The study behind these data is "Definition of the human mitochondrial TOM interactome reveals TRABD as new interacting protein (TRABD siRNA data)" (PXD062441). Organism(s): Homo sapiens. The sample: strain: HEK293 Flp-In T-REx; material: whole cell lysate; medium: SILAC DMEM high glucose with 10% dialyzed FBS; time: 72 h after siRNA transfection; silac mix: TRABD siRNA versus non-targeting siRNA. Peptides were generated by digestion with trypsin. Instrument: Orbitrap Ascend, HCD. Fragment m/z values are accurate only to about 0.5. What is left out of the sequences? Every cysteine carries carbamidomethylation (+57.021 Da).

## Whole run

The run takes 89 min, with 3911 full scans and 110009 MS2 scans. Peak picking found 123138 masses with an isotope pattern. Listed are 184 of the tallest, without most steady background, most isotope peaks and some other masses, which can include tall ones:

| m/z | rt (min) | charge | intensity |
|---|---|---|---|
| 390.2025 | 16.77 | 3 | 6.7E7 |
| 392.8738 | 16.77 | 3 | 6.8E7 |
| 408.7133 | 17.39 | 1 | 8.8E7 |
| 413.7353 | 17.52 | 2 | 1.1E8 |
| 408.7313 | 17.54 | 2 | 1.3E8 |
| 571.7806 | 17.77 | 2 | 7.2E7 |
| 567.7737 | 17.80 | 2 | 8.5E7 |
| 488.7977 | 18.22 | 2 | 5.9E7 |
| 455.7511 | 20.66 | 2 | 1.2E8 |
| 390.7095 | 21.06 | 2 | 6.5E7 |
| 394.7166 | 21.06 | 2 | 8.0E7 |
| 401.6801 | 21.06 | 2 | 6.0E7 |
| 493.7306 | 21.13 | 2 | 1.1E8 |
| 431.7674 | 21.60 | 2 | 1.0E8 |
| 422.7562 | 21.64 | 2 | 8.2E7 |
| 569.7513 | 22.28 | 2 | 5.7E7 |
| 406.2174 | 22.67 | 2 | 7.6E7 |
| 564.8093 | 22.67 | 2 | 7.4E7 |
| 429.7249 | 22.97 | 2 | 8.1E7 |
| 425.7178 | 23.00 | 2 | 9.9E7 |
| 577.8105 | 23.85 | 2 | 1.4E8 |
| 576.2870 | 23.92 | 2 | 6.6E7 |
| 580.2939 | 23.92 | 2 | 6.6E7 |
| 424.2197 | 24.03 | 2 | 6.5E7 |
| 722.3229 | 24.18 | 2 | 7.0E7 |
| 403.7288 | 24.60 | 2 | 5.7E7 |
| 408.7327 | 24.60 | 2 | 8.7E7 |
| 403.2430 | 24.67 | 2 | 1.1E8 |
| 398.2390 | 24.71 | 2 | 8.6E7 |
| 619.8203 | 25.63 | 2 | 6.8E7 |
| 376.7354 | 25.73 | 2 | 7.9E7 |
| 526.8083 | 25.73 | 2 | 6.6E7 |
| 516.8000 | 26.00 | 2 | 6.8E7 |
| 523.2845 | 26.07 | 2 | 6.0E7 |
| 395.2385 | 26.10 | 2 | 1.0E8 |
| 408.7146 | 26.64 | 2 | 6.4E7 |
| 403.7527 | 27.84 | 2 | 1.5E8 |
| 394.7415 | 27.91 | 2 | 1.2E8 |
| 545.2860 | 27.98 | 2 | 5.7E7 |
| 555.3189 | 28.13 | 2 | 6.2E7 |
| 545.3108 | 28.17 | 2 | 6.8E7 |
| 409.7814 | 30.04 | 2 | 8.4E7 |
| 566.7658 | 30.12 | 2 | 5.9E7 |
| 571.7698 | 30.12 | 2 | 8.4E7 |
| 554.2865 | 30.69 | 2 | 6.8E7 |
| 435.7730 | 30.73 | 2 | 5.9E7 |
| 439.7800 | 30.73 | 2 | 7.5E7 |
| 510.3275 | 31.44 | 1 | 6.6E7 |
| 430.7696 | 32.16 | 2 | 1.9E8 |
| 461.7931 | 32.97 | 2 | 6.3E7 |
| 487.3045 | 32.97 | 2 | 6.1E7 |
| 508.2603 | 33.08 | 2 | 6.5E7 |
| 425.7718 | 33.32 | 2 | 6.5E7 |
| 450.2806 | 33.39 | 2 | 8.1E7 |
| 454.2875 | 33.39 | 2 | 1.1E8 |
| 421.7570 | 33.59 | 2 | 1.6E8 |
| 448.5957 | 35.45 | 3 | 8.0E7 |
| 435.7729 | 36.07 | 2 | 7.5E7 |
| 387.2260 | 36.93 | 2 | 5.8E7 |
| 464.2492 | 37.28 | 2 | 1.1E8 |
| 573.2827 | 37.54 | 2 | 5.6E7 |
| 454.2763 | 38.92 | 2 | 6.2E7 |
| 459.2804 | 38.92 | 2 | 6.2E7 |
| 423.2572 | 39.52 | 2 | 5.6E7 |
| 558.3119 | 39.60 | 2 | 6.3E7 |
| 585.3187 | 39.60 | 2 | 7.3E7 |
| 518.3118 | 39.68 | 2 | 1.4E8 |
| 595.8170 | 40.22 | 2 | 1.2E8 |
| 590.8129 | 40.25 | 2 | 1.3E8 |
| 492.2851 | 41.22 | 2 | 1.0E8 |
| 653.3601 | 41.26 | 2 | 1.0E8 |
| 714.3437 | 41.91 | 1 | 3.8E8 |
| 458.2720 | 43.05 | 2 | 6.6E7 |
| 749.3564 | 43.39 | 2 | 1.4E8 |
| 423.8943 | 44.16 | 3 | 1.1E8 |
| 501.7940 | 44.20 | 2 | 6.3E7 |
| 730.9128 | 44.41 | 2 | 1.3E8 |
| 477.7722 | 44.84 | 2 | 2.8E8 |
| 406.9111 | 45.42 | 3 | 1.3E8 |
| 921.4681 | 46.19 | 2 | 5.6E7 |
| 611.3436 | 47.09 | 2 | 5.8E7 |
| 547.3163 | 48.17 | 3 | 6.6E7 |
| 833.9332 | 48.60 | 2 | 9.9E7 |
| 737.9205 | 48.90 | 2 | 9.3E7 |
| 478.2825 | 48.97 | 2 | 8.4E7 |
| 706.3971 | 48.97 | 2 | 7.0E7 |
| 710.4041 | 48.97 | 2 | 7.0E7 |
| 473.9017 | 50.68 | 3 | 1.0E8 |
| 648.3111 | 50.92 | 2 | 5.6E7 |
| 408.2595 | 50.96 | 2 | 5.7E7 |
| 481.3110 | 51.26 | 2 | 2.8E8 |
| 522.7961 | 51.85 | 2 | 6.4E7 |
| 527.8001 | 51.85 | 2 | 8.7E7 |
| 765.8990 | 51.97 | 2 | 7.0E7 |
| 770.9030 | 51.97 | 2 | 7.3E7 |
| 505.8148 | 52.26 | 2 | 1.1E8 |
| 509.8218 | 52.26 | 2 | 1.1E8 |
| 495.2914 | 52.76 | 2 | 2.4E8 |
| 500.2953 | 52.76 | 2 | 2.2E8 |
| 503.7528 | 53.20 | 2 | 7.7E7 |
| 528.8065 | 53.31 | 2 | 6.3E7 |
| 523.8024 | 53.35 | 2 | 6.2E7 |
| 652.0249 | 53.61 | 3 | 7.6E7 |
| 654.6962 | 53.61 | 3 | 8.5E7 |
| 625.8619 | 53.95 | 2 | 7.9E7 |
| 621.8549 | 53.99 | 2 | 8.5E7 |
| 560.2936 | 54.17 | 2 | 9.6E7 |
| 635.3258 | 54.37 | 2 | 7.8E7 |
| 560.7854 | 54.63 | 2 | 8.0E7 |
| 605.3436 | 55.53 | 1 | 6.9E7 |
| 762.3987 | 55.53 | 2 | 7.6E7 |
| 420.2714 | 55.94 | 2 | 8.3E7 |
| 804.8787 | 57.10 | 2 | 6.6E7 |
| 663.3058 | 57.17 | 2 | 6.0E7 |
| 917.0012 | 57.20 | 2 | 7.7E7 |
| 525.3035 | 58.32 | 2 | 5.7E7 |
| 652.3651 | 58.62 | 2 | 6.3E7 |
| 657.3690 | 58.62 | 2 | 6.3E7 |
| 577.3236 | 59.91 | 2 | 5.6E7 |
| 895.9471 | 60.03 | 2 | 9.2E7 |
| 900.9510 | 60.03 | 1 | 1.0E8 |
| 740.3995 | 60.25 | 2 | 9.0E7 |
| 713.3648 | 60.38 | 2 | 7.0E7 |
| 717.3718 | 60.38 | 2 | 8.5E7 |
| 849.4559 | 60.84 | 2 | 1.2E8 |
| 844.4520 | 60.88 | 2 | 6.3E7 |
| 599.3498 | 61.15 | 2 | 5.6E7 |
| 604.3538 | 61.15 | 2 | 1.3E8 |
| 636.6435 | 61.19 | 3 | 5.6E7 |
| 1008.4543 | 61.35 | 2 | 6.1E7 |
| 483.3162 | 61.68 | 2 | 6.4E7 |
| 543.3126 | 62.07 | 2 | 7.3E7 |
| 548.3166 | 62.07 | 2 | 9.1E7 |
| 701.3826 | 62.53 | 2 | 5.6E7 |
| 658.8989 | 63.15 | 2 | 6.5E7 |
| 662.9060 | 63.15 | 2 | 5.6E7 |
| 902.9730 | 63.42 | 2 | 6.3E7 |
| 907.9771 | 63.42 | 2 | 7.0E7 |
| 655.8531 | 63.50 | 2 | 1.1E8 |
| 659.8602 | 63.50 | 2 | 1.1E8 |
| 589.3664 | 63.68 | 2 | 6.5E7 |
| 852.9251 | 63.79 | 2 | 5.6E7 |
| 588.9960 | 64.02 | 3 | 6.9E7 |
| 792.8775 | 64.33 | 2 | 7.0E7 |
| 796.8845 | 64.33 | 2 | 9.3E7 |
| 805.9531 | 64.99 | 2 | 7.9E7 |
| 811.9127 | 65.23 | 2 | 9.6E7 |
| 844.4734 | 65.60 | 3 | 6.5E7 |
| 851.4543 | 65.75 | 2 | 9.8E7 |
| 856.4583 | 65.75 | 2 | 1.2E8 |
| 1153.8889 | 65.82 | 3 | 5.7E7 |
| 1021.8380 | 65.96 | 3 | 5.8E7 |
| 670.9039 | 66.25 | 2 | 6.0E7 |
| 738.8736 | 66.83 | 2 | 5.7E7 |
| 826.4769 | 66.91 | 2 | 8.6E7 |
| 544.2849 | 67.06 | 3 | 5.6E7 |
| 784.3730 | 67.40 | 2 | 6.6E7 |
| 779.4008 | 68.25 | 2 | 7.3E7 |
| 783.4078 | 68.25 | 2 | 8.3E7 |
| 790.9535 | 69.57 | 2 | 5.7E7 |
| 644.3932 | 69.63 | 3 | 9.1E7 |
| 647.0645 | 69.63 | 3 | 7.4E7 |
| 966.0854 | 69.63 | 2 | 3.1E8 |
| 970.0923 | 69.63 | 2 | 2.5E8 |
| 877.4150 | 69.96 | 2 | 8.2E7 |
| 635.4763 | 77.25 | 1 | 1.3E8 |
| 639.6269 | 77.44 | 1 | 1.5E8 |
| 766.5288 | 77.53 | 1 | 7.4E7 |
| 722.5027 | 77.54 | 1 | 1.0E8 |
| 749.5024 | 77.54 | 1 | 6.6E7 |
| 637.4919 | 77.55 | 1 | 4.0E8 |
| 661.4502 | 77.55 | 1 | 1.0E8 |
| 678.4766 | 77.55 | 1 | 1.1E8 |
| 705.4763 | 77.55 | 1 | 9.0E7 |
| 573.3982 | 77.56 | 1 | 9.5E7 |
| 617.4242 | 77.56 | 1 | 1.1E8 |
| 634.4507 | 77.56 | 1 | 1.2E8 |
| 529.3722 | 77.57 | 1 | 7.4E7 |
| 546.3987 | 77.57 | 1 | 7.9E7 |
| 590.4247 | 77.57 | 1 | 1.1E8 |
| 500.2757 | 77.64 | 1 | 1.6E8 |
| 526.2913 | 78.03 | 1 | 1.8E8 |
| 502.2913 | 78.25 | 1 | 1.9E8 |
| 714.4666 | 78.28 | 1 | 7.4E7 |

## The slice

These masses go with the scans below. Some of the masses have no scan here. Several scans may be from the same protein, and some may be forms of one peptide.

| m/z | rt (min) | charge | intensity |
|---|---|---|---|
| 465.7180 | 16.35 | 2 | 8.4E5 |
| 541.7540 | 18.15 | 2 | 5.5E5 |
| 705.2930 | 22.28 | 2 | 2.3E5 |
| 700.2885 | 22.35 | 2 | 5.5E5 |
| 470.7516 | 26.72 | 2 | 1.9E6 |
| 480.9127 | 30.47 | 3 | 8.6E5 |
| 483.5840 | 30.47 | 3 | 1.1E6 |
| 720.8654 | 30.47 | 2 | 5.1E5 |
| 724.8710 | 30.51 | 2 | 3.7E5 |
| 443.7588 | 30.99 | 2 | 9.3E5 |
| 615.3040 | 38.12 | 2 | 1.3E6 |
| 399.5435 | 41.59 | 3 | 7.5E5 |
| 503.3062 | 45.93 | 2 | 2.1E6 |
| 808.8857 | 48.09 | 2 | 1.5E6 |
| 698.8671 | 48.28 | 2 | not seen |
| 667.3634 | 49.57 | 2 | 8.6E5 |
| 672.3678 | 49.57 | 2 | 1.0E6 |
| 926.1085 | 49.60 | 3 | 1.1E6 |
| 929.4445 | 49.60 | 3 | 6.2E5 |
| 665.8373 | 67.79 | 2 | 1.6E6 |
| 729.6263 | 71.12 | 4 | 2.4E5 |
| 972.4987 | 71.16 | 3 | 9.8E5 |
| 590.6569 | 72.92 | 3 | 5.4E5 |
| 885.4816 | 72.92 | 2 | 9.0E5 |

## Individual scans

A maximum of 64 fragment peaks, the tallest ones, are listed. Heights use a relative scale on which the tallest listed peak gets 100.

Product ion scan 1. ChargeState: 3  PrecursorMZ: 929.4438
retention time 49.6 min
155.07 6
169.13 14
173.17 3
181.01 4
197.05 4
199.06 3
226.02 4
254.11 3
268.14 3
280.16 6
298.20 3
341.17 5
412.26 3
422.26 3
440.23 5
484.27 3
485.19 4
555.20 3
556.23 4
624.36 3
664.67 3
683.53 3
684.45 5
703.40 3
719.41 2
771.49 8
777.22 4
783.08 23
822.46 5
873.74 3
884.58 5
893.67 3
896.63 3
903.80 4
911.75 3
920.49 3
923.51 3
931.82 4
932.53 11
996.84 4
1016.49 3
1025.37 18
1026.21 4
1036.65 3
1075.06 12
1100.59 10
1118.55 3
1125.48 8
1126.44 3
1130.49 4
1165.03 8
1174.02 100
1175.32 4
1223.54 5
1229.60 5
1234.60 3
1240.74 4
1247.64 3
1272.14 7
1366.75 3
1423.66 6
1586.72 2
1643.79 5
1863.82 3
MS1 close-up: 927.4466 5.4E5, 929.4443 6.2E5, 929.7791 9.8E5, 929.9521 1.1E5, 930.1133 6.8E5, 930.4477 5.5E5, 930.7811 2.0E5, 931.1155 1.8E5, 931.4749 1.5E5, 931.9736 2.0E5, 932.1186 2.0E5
Peaks accounted for:
* 485.19 = y(5)
* 556.23 = y(6)
* 684.45 = y(7)
* 771.49 = y(8)
* 884.58 = y(9)
* 1100.59 = y(11)
* 1229.60 = y(12)
* 1366.75 = y(13)
* 1423.66 = y(14)
* 1586.72 = y(15)
* 1643.79 = y(16)
* 822.46 = y(16)++
* 1863.82 = y(18)
* 932.53 = y(18)++
* 1025.37 = y(20)++
* 1075.06 = y(21)++
* 1174.02 = y(23)++
* 783.08 = y(23)+++
* 1223.54 = y(24)++
* 1272.14 = y(25)++
* 173.17 = b(2)
* 341.17 = b(4)
* 440.23 = b(5)
* 923.51 = b(10)
* 703.40 = y(14)-H2O++
* 1016.49 = y(20)-H2O++
* 1165.03 = y(23)-H2O++
* 155.07 = b(2)-H2O
* 422.26 = b(5)-H2O
* 719.41 = b(8)-H2O
* 412.26 = a(5)
* 1125.48 = y(22)++ or b(12)-H2O
Putative peptide: ATAPVPTVGEGYGYGHESELSQASAAAR[Label:13C(6)15N(4)], 99%

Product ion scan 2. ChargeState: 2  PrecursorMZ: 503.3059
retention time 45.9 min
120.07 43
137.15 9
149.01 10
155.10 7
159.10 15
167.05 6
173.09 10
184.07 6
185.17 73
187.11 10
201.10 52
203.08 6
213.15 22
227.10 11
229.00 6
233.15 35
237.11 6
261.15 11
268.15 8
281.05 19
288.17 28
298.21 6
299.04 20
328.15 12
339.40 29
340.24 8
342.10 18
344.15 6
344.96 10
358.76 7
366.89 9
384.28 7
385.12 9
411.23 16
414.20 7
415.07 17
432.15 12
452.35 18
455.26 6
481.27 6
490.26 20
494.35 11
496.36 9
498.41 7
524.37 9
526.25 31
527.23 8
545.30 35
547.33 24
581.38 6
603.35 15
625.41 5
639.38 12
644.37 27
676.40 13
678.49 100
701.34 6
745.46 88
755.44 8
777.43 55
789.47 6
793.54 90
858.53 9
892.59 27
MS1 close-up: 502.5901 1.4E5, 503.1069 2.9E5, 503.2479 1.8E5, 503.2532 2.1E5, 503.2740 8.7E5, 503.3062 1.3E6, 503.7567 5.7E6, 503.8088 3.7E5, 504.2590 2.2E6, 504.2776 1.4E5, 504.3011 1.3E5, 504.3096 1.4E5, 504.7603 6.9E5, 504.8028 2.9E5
Peaks accounted for:
* 155.10 = y(1)
* 268.15 = y(2)
* 339.40 = y(3)
* 452.35 = y(4)
* 581.38 = y(5)
* 678.49 = y(6)
* 793.54 = y(7)
* 892.59 = y(8)
* 213.15 = b(2)
* 328.15 = b(3)
* 137.15 = y(1)-H2O
* 185.17 = a(2)
* 639.38 = a(6)
* 494.35 = precursor-H2O++
Putative peptide: IVDPEIALK[Label:13C(6)15N(2)], 99%

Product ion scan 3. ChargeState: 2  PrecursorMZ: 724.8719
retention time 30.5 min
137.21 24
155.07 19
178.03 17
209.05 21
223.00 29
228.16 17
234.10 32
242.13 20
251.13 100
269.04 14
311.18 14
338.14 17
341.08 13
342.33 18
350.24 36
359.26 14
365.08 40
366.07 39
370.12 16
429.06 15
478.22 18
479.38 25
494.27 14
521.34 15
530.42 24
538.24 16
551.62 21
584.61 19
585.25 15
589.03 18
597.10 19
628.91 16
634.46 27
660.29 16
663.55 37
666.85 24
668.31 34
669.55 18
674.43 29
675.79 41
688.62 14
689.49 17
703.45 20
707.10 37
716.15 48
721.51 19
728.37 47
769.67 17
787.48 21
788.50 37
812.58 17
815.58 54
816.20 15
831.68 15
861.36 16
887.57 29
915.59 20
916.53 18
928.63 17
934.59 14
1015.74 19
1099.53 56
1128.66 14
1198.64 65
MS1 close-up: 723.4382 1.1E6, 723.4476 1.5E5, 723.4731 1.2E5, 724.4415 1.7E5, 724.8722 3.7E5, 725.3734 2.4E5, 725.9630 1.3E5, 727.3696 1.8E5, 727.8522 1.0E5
Peaks accounted for:
* 155.07 = y(1)
* 370.12 = y(3)
* 530.42 = y(4)
* 728.37 = y(6)
* 365.08 = y(6)++
* 815.58 = y(7)
* 928.63 = y(8)
* 1099.53 = y(10)
* 1198.64 = y(11)
* 668.31 = y(12)++
* 251.13 = b(2)
* 350.24 = b(3)
* 521.34 = b(5)
* 634.46 = b(6)
* 721.51 = b(7)
* 137.21 = y(1)-H2O
* 703.45 = b(7)-H2O
* 716.15 = precursor-H2O++
Putative peptide: LHVGNISPTCTNK[Label:13C(6)15N(2)], 99%

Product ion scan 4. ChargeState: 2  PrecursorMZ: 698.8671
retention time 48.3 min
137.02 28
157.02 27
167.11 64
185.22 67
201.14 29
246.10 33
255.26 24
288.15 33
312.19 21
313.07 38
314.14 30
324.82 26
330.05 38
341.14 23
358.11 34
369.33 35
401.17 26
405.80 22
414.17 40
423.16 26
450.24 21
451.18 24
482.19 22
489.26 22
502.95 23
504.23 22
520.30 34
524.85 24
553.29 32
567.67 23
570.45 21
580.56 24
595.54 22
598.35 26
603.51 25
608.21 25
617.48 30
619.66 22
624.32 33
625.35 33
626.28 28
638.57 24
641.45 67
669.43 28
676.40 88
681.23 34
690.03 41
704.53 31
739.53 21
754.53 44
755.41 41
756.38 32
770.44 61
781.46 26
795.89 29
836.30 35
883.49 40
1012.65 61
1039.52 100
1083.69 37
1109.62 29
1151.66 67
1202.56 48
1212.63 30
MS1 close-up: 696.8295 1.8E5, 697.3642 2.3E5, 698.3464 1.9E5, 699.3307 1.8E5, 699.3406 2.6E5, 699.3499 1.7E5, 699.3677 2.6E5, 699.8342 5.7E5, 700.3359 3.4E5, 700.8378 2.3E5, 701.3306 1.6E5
Peaks accounted for:
* 414.17 = y(4)
* 641.45 = y(6)
* 770.44 = y(7)
* 883.49 = y(8)
* 1012.65 = y(9)
* 1083.69 = y(10)
* 1212.63 = y(11)
* 167.11 = y(1)-H2O or b(2)-H2O
* 185.22 = y(1) or b(2)
* 690.03 = precursor-H2O++
Putative peptide: IAEAEIENLTGAR[Label:13C(6)15N(4)], 99%

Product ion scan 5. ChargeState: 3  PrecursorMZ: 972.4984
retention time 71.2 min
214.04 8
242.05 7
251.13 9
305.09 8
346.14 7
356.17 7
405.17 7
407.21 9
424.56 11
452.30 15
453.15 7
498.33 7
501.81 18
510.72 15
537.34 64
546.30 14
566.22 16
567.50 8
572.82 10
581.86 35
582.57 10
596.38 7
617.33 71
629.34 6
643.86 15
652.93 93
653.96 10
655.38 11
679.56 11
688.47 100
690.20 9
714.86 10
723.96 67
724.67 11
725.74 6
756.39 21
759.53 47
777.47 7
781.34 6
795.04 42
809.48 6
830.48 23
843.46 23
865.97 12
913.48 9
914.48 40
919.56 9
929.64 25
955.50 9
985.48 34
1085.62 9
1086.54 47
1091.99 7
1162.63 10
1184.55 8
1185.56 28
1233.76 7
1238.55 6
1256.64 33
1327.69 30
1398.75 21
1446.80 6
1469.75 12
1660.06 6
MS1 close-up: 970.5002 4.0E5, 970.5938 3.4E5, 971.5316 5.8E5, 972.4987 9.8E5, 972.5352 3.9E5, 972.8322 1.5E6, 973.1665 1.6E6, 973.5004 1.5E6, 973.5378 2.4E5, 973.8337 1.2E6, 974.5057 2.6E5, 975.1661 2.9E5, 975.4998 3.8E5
Peaks accounted for:
* 242.05 = y(2)
* 405.17 = y(3)
* 655.38 = y(5)
* 756.39 = y(6)
* 843.46 = y(7)
* 914.48 = y(8)
* 985.48 = y(9)
* 1086.54 = y(10)
* 1185.56 = y(11)
* 1256.64 = y(12)
* 1327.69 = y(13)
* 1398.75 = y(14)
* 1469.75 = y(15)
* 251.13 = b(2)
* 777.47 = b(8)
* 919.56 = b(10)
* 510.72 = b(11)++
* 546.30 = b(12)++
* 1162.63 = b(13)
* 581.86 = b(13)++
* 1233.76 = b(14)
* 617.33 = b(14)++
* 652.93 = b(15)++
* 688.47 = b(16)++
* 1446.80 = b(17)
* 723.96 = b(17)++
* 759.53 = b(18)++
* 795.04 = b(19)++
* 1660.06 = b(20)
* 865.97 = b(21)++
* 1238.55 = y(12)-H2O
* 346.14 = b(3)-H2O
* 679.56 = b(16)-H2O++
* 714.86 = b(17)-H2O++
* 830.48 = b(20)++ or b(9)-H2O
Putative peptide: HLLPTSGAAATAAAAAAAAAAVTAASTSYYGR[Label:13C(6)15N(4)], 99%

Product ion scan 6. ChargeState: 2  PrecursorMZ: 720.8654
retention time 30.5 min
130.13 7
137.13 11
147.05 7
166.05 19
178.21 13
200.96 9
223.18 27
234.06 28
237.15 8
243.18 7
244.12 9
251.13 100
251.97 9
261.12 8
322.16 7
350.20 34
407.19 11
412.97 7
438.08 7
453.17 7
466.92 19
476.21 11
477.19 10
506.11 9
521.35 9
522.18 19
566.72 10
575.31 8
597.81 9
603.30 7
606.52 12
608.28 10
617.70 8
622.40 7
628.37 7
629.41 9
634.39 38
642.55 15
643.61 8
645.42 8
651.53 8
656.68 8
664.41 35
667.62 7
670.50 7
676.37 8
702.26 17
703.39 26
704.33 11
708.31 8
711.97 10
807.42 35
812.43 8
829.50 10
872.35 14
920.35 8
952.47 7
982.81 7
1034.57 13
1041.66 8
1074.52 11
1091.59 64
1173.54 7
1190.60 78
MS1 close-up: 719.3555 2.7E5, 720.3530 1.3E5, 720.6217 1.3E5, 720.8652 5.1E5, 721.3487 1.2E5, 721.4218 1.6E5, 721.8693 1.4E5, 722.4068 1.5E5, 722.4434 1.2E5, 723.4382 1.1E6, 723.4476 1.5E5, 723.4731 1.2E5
Compared with scan 3, this peptide measures about 8.01 Da lighter. Recurring here: scan 3's b(2), b(3), b(5) and b(6). Shifted by that mass: that scan's y(1) to 147.05, y(4) to 522.18, y(7) to 807.42, y(8) to 920.35, y(10) to 1091.59.
Peaks accounted for:
* 147.05 = y(1)
* 261.12 = y(2)
* 522.18 = y(4)
* 807.42 = y(7)
* 920.35 = y(8)
* 1034.57 = y(9)
* 1091.59 = y(10)
* 1190.60 = y(11)
* 664.41 = y(12)++
* 251.13 = b(2)
* 350.20 = b(3)
* 407.19 = b(4)
* 521.35 = b(5)
* 634.39 = b(6)
* 130.13 = y(1)-NH3
* 243.18 = y(2)-H2O
* 244.12 = y(2)-NH3
* 702.26 = y(6)-H2O
* 1074.52 = y(10)-NH3
* 1173.54 = y(11)-NH3
* 703.39 = b(7)-H2O
* 223.18 = a(2)
* 322.16 = a(3)
* 711.97 = precursor-H2O++
* 704.33 = b(7)-H2O isotope
Putative peptide: LHVGNISPTCTNK, 99%

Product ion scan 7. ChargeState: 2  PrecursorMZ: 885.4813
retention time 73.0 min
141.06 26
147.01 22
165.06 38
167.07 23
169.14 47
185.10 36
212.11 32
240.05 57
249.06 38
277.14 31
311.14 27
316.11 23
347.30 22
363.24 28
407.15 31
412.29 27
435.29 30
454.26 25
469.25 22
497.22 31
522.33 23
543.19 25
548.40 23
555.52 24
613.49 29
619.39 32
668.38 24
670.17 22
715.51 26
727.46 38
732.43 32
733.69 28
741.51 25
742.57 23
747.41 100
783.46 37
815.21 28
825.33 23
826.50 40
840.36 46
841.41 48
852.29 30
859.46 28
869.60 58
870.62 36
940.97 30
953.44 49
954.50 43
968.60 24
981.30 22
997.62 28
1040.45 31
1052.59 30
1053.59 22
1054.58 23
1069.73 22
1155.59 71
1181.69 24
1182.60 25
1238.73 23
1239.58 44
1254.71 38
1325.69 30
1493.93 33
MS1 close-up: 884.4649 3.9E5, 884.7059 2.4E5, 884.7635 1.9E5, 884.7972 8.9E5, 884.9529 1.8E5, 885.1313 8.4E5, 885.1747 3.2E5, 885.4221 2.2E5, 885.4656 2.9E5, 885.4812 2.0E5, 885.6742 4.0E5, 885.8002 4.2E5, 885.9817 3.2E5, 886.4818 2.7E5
Peaks accounted for:
* 212.11 = y(2)
* 412.29 = y(4)
* 543.19 = y(5)
* 727.46 = y(7)
* 826.50 = y(8)
* 1040.45 = y(10)
* 1155.59 = y(11)
* 1254.71 = y(12)
* 1325.69 = y(13)
* 1493.93 = y(15)
* 747.41 = y(15)++
* 277.14 = b(2)
* 249.06 = a(2)
Putative peptide: LYPAAVDTIVAIMAEGK[Label:13C(6)15N(2)], 99%

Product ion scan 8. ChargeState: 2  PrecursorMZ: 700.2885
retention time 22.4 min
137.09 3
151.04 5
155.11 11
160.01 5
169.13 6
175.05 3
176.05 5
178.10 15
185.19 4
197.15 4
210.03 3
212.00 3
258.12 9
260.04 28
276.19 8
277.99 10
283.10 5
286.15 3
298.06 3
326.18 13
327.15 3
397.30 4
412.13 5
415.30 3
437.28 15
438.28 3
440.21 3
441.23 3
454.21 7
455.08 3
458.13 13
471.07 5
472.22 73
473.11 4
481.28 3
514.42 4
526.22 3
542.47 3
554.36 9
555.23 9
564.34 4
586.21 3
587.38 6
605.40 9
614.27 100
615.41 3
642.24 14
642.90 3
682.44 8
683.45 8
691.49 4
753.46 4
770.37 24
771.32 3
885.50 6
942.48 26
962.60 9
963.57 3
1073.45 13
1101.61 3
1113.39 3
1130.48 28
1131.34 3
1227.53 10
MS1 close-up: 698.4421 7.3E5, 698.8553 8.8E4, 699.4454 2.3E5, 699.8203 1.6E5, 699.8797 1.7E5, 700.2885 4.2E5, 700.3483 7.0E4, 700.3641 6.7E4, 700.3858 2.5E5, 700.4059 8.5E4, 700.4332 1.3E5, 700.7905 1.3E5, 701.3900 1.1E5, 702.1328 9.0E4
Peaks accounted for:
* 175.05 = y(1)
* 555.23 = y(4)
* 642.24 = y(5)
* 770.37 = y(6)
* 942.48 = y(8)
* 1073.45 = y(9)
* 1130.48 = y(10)
* 1227.53 = y(11)
* 614.27 = y(11)++
* 458.13 = b(5)
* 481.28 = y(3)-NH3
* 1113.39 = y(10)-NH3
* 605.40 = y(11)-H2O++
* 155.11 = b(2)-H2O
* 440.21 = b(5)-H2O
* 441.23 = b(5)-NH3
* 691.49 = precursor-H2O++
* 771.32 = y(6) isotope
* 1131.34 = y(10) isotope
Putative peptide: TAPGMGDQSGCYR, 99%

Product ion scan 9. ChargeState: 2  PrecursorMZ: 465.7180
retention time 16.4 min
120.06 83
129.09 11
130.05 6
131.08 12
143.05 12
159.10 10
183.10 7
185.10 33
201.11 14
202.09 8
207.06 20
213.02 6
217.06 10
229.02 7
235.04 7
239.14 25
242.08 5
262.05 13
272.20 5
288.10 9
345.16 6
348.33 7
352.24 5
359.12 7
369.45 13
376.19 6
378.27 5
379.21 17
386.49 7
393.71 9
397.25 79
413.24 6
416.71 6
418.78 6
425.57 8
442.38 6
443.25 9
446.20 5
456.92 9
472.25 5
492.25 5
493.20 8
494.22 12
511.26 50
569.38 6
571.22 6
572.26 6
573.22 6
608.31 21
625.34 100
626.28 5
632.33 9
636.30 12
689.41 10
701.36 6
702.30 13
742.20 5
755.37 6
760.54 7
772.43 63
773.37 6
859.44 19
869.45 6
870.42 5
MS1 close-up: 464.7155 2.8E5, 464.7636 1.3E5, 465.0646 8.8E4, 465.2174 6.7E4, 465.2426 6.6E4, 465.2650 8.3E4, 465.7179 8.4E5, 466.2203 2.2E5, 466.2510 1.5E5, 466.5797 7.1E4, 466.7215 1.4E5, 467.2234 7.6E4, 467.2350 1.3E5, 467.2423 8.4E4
Peaks accounted for:
* 185.10 = y(1)
* 397.25 = y(3)
* 511.26 = y(4)
* 625.34 = y(5)
* 772.43 = y(6)
* 859.44 = y(7)
* 159.10 = b(2)
* 379.21 = y(3)-H2O
* 493.20 = y(4)-H2O
* 494.22 = y(4)-NH3
* 608.31 = y(5)-NH3
* 755.37 = y(6)-NH3
* 288.10 = b(3)-H2O
* 131.08 = a(2)
* 456.92 = precursor-H2O++
* 120.06 = immonium F
* 626.28 = y(5) isotope
* 773.37 = y(6) isotope
Putative peptide: ASFNNPDR[Label:13C(6)15N(4)], 99%

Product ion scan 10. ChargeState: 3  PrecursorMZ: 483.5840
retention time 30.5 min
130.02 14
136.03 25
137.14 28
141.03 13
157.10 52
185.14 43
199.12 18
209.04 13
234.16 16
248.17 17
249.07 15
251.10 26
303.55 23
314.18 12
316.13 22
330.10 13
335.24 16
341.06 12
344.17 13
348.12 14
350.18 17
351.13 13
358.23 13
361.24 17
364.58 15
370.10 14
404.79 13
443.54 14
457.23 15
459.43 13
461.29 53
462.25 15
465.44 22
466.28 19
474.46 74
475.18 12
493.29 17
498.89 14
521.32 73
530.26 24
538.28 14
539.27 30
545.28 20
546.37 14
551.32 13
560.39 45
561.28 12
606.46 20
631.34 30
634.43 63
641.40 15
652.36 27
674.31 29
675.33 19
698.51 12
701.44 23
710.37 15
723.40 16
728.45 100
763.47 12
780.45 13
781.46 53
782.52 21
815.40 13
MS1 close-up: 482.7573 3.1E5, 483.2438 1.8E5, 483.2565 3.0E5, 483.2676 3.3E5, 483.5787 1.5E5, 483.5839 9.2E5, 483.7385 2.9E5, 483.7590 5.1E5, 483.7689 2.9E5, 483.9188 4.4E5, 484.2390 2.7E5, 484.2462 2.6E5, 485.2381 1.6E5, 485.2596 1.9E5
The same neutral mass as scan 3, at another charge and at about the same time. Shared peaks include scan 3's b(3), b(5), b(6), y(4), y(6) and y(7).
Peaks accounted for:
* 530.26 = y(4)
* 631.34 = y(5)
* 728.45 = y(6)
* 815.40 = y(7)
* 350.18 = b(3)
* 521.32 = b(5)
* 634.43 = b(6)
* 361.24 = b(7)++
* 137.14 = y(1)-H2O
* 493.29 = a(5)
* 251.10 = b(2) or y(2)-H2O
Putative peptide: LHVGNISPTCTNK[Label:13C(6)15N(2)], 99%

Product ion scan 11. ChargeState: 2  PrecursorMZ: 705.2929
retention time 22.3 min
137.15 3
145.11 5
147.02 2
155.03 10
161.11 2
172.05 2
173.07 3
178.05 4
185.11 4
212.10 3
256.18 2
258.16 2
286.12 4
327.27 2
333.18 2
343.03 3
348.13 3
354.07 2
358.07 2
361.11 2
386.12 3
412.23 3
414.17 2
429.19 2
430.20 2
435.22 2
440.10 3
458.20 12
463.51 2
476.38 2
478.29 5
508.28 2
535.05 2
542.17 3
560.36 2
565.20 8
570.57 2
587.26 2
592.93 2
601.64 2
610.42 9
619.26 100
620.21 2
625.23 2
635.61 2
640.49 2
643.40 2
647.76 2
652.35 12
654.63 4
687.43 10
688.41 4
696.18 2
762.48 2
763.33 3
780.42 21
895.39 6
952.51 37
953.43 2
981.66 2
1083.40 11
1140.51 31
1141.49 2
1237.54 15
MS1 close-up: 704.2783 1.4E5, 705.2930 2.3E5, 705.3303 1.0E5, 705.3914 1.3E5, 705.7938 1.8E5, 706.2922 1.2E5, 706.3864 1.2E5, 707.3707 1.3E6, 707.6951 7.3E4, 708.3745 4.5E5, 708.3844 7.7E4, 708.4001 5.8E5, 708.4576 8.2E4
Against scan 8, this peptide measures about 10.01 Da heavier. Shared peaks include scan 8's b(5). Moved by the same mass: scan 8's y(1) to 185.11, y(4) to 565.20, y(5) to 652.35, y(6) to 780.42, y(8) to 952.51.
Peaks accounted for:
* 185.11 = y(1)
* 348.13 = y(2)
* 508.28 = y(3)
* 565.20 = y(4)
* 652.35 = y(5)
* 780.42 = y(6)
* 895.39 = y(7)
* 952.51 = y(8)
* 1083.40 = y(9)
* 542.17 = y(9)++
* 1140.51 = y(10)
* 1237.54 = y(11)
* 619.26 = y(11)++
* 173.07 = b(2)
* 458.20 = b(5)
* 762.48 = y(6)-H2O
* 763.33 = y(6)-NH3
* 610.42 = y(11)-H2O++
* 155.03 = b(2)-H2O
* 145.11 = a(2)
* 430.20 = a(5)
* 953.43 = y(8) isotope
* 1141.49 = y(10) isotope
Putative peptide: TAPGMGDQSGCYR[Label:13C(6)15N(4)], 99%

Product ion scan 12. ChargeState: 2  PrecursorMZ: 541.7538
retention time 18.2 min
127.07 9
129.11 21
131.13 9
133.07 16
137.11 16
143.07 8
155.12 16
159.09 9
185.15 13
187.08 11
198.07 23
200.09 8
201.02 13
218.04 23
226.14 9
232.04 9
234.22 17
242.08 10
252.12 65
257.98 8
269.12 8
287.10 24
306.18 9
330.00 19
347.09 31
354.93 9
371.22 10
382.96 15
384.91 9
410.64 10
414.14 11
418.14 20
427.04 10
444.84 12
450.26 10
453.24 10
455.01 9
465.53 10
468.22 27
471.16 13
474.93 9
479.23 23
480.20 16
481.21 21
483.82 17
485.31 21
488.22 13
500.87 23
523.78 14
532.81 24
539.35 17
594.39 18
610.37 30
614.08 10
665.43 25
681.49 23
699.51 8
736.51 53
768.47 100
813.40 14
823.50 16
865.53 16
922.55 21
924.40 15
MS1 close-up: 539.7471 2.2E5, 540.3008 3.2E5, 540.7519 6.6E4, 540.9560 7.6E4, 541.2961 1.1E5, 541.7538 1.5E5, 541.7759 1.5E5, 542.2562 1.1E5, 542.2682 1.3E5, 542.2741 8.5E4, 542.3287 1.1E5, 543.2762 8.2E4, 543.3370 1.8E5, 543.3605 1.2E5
Peaks accounted for:
* 155.12 = y(1)
* 252.12 = y(2)
* 481.21 = y(4)
* 594.39 = y(5)
* 665.43 = y(6)
* 736.51 = y(7)
* 865.53 = y(8)
* 922.55 = y(9)
* 218.04 = b(2)
* 347.09 = b(3)
* 418.14 = b(4)
* 137.11 = y(1)-H2O
* 234.22 = y(2)-H2O
* 200.09 = b(2)-H2O
* 471.16 = b(5)-H2O
* 813.40 = b(8)-H2O
* 133.07 = a(1)
* 532.81 = precursor-H2O++
Putative peptide: CGEAALNDPK[Label:13C(6)15N(2)], 99%

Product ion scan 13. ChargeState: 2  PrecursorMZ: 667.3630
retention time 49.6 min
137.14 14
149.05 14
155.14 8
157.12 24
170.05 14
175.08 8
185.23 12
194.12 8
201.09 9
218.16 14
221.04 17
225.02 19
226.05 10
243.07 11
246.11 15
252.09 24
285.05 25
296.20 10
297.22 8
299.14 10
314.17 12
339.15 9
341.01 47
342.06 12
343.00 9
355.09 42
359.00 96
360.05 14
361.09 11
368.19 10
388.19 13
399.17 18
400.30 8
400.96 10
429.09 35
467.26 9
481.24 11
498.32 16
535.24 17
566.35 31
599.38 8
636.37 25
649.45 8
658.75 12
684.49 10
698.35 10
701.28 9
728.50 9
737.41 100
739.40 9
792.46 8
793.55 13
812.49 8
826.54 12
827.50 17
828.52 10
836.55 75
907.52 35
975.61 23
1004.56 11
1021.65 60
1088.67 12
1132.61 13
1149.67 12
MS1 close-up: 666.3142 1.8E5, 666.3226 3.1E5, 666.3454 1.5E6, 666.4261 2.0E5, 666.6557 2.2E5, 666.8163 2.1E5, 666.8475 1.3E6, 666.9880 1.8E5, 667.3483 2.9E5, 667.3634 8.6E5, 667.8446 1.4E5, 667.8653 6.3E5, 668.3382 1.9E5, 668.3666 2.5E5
Peaks accounted for:
* 175.08 = y(1)
* 388.19 = y(3)
* 535.24 = y(4)
* 636.37 = y(5)
* 737.41 = y(6)
* 836.55 = y(7)
* 907.52 = y(8)
* 1021.65 = y(9)
* 1149.67 = y(10)
* 185.23 = b(2)
* 498.32 = b(5)
* 698.35 = b(7)
* 1004.56 = y(9)-NH3
* 1132.61 = y(10)-NH3
* 566.35 = y(10)-H2O++
* 296.20 = b(3)-NH3
* 481.24 = b(5)-NH3
* 399.17 = a(4)
* 157.12 = a(2) or y(1)-H2O
Putative peptide: ALQNAVTTFVNR, 99%

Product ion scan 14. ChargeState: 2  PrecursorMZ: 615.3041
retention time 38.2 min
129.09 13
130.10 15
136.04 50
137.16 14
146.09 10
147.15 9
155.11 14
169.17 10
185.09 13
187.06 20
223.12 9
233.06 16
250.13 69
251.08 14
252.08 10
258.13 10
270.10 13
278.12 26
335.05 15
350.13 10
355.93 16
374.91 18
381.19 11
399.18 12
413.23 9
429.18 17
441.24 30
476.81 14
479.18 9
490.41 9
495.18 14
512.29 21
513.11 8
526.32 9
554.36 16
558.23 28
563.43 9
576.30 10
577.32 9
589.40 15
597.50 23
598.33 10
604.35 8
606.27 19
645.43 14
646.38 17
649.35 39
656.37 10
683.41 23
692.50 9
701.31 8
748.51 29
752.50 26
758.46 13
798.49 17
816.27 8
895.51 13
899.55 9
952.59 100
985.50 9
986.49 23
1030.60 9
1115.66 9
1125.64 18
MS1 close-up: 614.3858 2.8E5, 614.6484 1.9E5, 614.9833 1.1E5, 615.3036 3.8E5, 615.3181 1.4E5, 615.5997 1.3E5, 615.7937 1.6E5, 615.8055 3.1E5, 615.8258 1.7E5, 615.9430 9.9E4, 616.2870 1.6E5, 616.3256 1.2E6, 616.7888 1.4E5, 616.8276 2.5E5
Peaks accounted for:
* 155.11 = y(1)
* 270.10 = y(2)
* 399.18 = y(3)
* 512.29 = y(4)
* 649.35 = y(5)
* 748.51 = y(6)
* 374.91 = y(6)++
* 895.51 = y(7)
* 952.59 = y(8)
* 476.81 = y(8)++
* 1115.66 = y(9)
* 278.12 = b(2)
* 335.05 = b(3)
* 381.19 = y(3)-H2O
* 701.31 = b(6)-NH3
* 250.13 = a(2)
* 606.27 = precursor-H2O++
* 136.04 = immonium Y
* 513.11 = y(4) isotope
Putative peptide: NYGFVHIEDK[Label:13C(6)15N(2)], 99%

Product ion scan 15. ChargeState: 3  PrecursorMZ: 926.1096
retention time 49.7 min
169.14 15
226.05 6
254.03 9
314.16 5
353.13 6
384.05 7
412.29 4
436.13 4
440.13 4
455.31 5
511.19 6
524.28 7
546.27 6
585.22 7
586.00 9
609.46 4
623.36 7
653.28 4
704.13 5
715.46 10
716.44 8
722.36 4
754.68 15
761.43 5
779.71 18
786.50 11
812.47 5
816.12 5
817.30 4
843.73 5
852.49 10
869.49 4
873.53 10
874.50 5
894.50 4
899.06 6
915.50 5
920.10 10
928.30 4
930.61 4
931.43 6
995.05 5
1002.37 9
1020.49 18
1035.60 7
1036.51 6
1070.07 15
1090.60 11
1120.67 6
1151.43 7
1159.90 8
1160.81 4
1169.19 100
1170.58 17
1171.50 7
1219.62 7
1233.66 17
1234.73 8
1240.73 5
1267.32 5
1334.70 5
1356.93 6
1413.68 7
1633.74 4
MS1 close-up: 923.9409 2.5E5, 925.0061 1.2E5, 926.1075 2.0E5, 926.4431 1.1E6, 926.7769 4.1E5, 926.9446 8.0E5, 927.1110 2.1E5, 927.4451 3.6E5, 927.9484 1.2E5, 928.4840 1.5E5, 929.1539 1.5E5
Against scan 1, the neutral mass is about 10.00 Da lighter. Recurring here: that scan's b(5). Shifted by that mass: that scan's y(6) to 546.27, y(8) to 761.43, y(11) to 1090.60, y(12) to 1219.62, y(14) to 1413.68.
Peaks accounted for:
* 546.27 = y(6)
* 761.43 = y(8)
* 1090.60 = y(11)
* 1219.62 = y(12)
* 1413.68 = y(14)
* 1633.74 = y(16)
* 899.06 = y(17)++
* 1020.49 = y(20)++
* 1070.07 = y(21)++
* 1120.67 = y(22)++
* 1169.19 = y(23)++
* 1267.32 = y(25)++
* 440.13 = b(5)
* 1159.90 = y(23)-H2O++
* 226.05 = b(3)-H2O
* 412.29 = a(5)
* 779.71 = b(16)++ or y(23)+++
* 920.10 = precursor-H2O+++
Putative peptide: ATAPVPTVGEGYGYGHESELSQASAAAR, 99%

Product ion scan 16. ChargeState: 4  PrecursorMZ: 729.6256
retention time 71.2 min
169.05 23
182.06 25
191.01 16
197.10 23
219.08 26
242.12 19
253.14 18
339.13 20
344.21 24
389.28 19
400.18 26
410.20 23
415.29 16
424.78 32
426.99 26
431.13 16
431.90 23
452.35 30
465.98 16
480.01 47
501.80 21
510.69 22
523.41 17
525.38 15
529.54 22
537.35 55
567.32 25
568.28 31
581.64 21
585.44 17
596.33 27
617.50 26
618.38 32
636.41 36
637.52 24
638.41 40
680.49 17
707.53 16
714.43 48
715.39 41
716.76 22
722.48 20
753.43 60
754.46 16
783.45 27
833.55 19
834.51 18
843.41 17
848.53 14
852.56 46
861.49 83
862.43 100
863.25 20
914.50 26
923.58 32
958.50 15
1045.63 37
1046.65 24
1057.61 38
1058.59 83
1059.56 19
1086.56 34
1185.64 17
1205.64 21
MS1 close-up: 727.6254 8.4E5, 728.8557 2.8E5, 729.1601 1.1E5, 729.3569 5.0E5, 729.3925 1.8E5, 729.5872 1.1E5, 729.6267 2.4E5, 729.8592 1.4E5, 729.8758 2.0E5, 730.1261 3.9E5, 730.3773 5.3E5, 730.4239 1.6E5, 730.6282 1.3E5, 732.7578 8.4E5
The same neutral mass as scan 5, in a different charge state and at about the same time. The peaks in common include that scan's b(14)++, y(2), y(7), y(8), y(10) and y(11).
Peaks accounted for:
* 242.12 = y(2)
* 568.28 = y(4)
* 843.41 = y(7)
* 914.50 = y(8)
* 1086.56 = y(10)
* 1185.64 = y(11)
* 389.28 = b(8)++
* 848.53 = b(9)
* 424.78 = b(9)++
* 617.50 = b(14)++
Putative peptide: HLLPTSGAAATAAAAAAAAAAVTAASTSYYGR[Label:13C(6)15N(4)], 90%

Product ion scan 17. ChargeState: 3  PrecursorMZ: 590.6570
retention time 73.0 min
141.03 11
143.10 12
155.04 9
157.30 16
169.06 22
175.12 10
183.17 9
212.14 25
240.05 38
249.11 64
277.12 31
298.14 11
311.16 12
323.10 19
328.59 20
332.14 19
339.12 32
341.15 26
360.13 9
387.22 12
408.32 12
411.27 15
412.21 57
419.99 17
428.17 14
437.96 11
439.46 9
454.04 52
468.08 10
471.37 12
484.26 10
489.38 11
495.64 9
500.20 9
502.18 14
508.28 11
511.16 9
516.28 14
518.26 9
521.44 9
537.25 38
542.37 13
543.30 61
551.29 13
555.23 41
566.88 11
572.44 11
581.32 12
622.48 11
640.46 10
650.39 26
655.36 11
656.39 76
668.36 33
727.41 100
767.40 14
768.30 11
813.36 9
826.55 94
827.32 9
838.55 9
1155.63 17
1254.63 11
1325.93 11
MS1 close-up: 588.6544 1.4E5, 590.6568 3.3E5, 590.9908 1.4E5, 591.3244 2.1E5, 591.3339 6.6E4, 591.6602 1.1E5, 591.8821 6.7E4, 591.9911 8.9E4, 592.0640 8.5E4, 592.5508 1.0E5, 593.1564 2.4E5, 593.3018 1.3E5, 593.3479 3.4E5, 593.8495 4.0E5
Same neutral mass as scan 7, in a different charge state and at about the same time. Recurring here: scan 7's b(2), y(2), y(4), y(5), y(7), y(8), y(11) and y(12).
Peaks accounted for:
* 155.04 = y(1)
* 212.14 = y(2)
* 341.15 = y(3)
* 412.21 = y(4)
* 543.30 = y(5)
* 656.39 = y(6)
* 727.41 = y(7)
* 826.55 = y(8)
* 1155.63 = y(11)
* 1254.63 = y(12)
* 277.12 = b(2)
* 516.28 = b(5)
* 249.11 = a(2)
Putative peptide: LYPAAVDTIVAIMAEGK[Label:13C(6)15N(2)], 99%

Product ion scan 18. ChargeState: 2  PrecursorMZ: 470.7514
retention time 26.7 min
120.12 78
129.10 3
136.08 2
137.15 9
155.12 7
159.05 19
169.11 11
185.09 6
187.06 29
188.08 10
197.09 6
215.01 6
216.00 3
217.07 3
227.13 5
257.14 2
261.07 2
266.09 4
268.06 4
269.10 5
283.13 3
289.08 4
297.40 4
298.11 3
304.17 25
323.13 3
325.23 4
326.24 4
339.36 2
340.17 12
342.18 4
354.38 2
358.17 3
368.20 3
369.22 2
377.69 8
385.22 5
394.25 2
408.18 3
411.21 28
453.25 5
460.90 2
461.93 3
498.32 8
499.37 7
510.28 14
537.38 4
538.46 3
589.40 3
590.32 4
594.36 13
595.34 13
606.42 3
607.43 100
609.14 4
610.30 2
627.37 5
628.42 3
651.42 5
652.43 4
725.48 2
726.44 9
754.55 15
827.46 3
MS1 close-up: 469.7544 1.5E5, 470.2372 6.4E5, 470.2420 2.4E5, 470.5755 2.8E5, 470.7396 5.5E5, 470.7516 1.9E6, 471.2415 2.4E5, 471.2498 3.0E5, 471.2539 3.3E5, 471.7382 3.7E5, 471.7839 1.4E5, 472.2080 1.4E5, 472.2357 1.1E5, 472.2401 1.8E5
Peaks accounted for:
* 155.12 = y(1)
* 283.13 = y(2)
* 340.17 = y(3)
* 411.21 = y(4)
* 510.28 = y(5)
* 607.43 = y(6)
* 304.17 = y(6)++
* 754.55 = y(7)
* 187.06 = b(2)
* 137.15 = y(1)-H2O
* 323.13 = y(3)-NH3
* 394.25 = y(4)-NH3
* 590.32 = y(6)-NH3
* 169.11 = b(2)-H2O
* 159.05 = a(2)
* 120.12 = immonium F
Putative peptide: DAFPVAGQK[Label:13C(6)15N(2)], 99%

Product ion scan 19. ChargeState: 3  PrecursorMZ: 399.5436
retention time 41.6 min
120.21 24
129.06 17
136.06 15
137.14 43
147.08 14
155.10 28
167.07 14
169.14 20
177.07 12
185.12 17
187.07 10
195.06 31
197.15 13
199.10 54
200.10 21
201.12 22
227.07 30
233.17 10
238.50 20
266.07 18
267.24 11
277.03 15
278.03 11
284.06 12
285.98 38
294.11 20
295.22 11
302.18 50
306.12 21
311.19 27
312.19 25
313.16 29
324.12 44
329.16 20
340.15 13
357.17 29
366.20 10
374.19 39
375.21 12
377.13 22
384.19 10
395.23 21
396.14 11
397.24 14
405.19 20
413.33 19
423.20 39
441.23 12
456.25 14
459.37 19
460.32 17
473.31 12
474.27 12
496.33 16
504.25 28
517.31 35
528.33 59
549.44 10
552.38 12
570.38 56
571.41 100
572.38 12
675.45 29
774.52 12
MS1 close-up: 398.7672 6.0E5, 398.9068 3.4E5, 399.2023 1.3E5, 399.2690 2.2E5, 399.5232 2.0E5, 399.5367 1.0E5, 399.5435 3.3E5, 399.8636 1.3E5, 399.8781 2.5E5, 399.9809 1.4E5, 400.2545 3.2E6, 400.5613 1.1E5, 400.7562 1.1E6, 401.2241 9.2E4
Peaks accounted for:
* 155.10 = y(1)
* 302.18 = y(2)
* 528.33 = y(4)
* 675.45 = y(5)
* 774.52 = y(6)
* 456.25 = y(7)++
* 549.44 = y(9)++
* 423.20 = b(4)
* 137.14 = y(1)-H2O
* 405.19 = b(4)-H2O
* 504.25 = b(5)-H2O
* 201.12 = a(2)
* 395.23 = a(4)
* 120.21 = immonium F
Putative peptide: VEGHVFPEFK[Label:13C(6)15N(2)], 99%

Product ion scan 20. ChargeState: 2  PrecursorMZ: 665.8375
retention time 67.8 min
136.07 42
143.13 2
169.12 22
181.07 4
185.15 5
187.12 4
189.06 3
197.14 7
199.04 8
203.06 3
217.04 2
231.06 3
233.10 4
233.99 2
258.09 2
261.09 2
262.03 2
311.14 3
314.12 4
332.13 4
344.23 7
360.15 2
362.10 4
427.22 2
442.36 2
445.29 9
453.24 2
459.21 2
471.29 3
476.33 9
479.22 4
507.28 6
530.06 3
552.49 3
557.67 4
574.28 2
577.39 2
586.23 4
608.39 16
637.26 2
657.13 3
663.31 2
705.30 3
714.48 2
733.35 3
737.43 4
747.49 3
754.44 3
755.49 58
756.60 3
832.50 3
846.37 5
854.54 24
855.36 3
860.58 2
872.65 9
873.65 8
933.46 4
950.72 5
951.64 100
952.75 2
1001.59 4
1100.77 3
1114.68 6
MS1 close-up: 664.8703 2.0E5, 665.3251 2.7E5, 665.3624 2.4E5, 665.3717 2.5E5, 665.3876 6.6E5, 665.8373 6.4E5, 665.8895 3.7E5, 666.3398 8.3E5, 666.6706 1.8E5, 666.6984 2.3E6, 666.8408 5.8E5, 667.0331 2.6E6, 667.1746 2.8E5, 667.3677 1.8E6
Peaks accounted for:
* 185.15 = y(1)
* 445.29 = y(3)
* 608.39 = y(4)
* 755.49 = y(5)
* 854.54 = y(6)
* 951.64 = y(7)
* 476.33 = y(7)++
* 1114.68 = y(8)
* 217.04 = b(2)
* 737.43 = y(5)-H2O
* 199.04 = b(2)-H2O
* 362.10 = b(3)-H2O
* 459.21 = b(4)-H2O
* 705.30 = b(6)-H2O
* 189.06 = a(2)
* 136.07 = immonium Y
* 756.60 = y(5) isotope
* 855.36 = y(6) isotope
* 952.75 = y(7) isotope
Putative peptide: ESYPVFYLFR[Label:13C(6)15N(4)], 99%

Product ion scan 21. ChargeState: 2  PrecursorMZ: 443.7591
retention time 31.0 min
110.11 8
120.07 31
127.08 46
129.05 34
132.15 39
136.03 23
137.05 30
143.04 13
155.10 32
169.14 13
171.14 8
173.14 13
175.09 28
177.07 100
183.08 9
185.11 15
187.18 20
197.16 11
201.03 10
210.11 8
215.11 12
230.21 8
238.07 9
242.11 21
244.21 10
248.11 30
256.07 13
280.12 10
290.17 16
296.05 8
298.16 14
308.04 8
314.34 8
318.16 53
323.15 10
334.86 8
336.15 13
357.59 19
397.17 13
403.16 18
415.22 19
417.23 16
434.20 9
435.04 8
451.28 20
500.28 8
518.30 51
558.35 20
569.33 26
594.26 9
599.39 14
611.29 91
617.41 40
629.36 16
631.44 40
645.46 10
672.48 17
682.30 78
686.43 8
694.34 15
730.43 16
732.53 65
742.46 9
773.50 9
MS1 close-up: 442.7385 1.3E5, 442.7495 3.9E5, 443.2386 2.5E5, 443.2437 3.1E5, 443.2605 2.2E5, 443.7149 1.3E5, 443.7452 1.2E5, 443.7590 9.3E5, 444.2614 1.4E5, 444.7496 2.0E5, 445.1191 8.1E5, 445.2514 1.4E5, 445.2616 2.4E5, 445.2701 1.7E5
Peaks accounted for:
* 318.16 = y(2)
* 417.23 = y(3)
* 518.30 = y(4)
* 631.44 = y(5)
* 732.53 = y(6)
* 415.22 = y(7)++
* 256.07 = b(3)
* 569.33 = b(6)
* 500.28 = y(4)-H2O
* 238.07 = b(3)-H2O
* 127.08 = a(2)
* 137.05 = b(2)-H2O or y(1)-H2O
* 155.10 = y(1) or b(2)
* 136.03 = immonium Y
Putative peptide: GPTLTVYK[Label:13C(6)15N(2)], 99%

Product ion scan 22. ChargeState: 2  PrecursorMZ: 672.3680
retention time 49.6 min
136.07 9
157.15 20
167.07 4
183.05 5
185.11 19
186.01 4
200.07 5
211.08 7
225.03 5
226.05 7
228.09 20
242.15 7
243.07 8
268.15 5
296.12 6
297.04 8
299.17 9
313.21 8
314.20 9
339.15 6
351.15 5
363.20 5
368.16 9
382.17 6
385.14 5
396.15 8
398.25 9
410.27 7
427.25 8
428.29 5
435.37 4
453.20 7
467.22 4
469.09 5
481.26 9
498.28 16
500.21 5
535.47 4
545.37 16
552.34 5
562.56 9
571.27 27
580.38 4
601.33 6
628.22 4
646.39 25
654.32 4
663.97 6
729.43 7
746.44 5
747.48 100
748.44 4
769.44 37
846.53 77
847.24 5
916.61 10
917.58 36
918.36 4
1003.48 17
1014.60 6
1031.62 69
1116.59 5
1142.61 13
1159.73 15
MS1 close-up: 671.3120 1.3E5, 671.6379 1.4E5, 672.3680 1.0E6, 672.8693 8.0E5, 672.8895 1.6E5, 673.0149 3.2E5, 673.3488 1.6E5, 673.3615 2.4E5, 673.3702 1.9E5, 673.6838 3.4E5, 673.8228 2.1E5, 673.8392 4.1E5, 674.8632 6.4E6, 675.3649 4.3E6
Against scan 13, this peptide measures about 10.01 Da heavier. The peaks in common include that scan's b(5). Moved by the same mass: scan 13's y(3) to 398.25, y(4) to 545.37, y(5) to 646.39, y(6) to 747.48, y(7) to 846.53.
Peaks accounted for:
* 299.17 = y(2)
* 398.25 = y(3)
* 545.37 = y(4)
* 646.39 = y(5)
* 747.48 = y(6)
* 846.53 = y(7)
* 917.58 = y(8)
* 1031.62 = y(9)
* 313.21 = b(3)
* 427.25 = b(4)
* 498.28 = b(5)
* 729.43 = y(6)-H2O
* 1014.60 = y(9)-NH3
* 296.12 = b(3)-NH3
* 410.27 = b(4)-NH3
* 481.26 = b(5)-NH3
* 157.15 = a(2)
* 185.11 = y(1) or b(2)
* 1142.61 = b(11)-NH3 or y(10)-NH3
* 1159.73 = y(10) or b(11)
* 748.44 = y(6) isotope
Putative peptide: ALQNAVTTFVNR[Label:13C(6)15N(4)], 99%

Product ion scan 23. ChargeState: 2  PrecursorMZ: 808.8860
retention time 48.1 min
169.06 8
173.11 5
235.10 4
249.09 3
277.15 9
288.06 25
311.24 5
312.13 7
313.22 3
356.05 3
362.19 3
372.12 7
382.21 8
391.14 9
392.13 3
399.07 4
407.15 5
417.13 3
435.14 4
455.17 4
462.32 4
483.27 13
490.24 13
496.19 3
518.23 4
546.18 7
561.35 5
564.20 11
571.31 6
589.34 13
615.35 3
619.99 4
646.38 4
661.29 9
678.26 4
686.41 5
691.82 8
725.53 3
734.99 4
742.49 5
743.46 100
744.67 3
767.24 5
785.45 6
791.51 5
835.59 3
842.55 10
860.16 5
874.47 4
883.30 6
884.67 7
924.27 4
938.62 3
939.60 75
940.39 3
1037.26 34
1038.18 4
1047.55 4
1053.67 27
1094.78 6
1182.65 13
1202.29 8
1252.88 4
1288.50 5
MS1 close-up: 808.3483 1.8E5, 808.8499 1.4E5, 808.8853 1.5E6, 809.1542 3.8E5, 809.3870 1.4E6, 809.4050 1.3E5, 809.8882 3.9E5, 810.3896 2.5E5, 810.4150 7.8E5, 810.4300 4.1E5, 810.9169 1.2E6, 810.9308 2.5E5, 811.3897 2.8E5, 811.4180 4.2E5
Peaks accounted for:
* 382.21 = y(4)
* 483.27 = y(5)
* 646.38 = y(6)
* 743.46 = y(7)
* 842.55 = y(8)
* 939.60 = y(9)
* 1053.67 = y(10)
* 1182.65 = y(11)
* 173.11 = b(2)
* 288.06 = b(3)
* 435.14 = b(4)
* 564.20 = b(5)
* 678.26 = b(6)
* 874.47 = b(8)
* 417.13 = b(4)-H2O
* 546.18 = b(5)-H2O
* 661.29 = b(6)-NH3
* 407.15 = a(4)
Putative peptide: DGDFENPVPYTGAVK[Label:13C(6)15N(2)], 99%

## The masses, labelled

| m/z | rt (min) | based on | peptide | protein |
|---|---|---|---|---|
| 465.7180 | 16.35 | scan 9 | ASFNNPDR[Label:13C(6)15N(4)] | RAD23B |
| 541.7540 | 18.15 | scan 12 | CGEAALNDPK[Label:13C(6)15N(2)] | CUL1 |
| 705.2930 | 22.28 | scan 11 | TAPGMGDQSGCYR[Label:13C(6)15N(4)] | RBM4 (or a close relative) |
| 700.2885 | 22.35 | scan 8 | TAPGMGDQSGCYR | RBM4 (or a close relative) |
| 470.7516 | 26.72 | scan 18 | DAFPVAGQK[Label:13C(6)15N(2)] | RAD23B (or a close relative) |
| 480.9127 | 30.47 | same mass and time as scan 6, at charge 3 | LHVGNISPTCTNK | RBM4 |
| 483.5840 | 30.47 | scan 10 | LHVGNISPTCTNK[Label:13C(6)15N(2)] | RBM4 |
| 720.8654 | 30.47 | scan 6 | LHVGNISPTCTNK | RBM4 |
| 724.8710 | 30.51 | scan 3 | LHVGNISPTCTNK[Label:13C(6)15N(2)] | RBM4 |
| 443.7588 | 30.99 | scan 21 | GPTLTVYK[Label:13C(6)15N(2)] | CUL1 |
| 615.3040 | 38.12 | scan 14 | NYGFVHIEDK[Label:13C(6)15N(2)] | RBM4 (or a close relative) |
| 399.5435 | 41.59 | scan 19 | VEGHVFPEFK[Label:13C(6)15N(2)] | HGS |
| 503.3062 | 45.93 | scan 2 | IVDPEIALK[Label:13C(6)15N(2)] | CSTF2 |
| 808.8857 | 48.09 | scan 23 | DGDFENPVPYTGAVK[Label:13C(6)15N(2)] | ERP29 |
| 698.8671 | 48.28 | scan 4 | IAEAEIENLTGAR[Label:13C(6)15N(4)] | OTUD6B |
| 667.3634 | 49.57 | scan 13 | ALQNAVTTFVNR | HGS |
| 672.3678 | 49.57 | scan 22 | ALQNAVTTFVNR[Label:13C(6)15N(4)] | HGS |
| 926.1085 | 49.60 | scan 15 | ATAPVPTVGEGYGYGHESELSQASAAAR | RBM4 |
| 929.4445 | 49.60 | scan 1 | ATAPVPTVGEGYGYGHESELSQASAAAR[Label:13C(6)15N(4)] | RBM4 |
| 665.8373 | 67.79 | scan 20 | ESYPVFYLFR[Label:13C(6)15N(4)] | ERP29 |
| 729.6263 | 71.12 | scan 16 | HLLPTSGAAATAAAAAAAAAAVTAASTSYYGR[Label:13C(6)15N(4)] | RBM4 |
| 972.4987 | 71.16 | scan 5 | HLLPTSGAAATAAAAAAAAAAVTAASTSYYGR[Label:13C(6)15N(4)] | RBM4 |
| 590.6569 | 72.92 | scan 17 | LYPAAVDTIVAIMAEGK[Label:13C(6)15N(2)] | MCTS1 |
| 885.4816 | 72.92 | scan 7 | LYPAAVDTIVAIMAEGK[Label:13C(6)15N(2)] | MCTS1 |

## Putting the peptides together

- Scans 1, 3, 5, 6, 8, 10, 11, 14, 15 and 16: 5 peptides of RNA-binding protein 4 (RBM4, Q9BWF3). These scans cover residues 36-45, 80-92, 152-164, 275-306 and 314-341 of its 364 residues. 2 of the peptides could also come from a close relative.
- Scans 9 and 18: 2 peptides of UV excision repair protein RAD23 homolog B (RAD23B, P54727). These scans cover residues 37-45 and 213-220 of its 409 residues. 1 of the peptides could also come from a close relative.
- Scans 12 and 21: 2 peptides of Cullin-1 (CUL1, Q13616). These scans cover residues 222-229 and 355-364 of its 776 residues.
- Scans 13, 19 and 22: 2 peptides of Hepatocyte growth factor-regulated tyrosine kinase substrate (HGS, O14964). These scans cover residues 137-146 and 411-422 of its 777 residues.
- Scans 20 and 23: 2 peptides of Endoplasmic reticulum resident protein 29 (ERP29, P30040). These scans cover residues 113-137 of its 261 residues.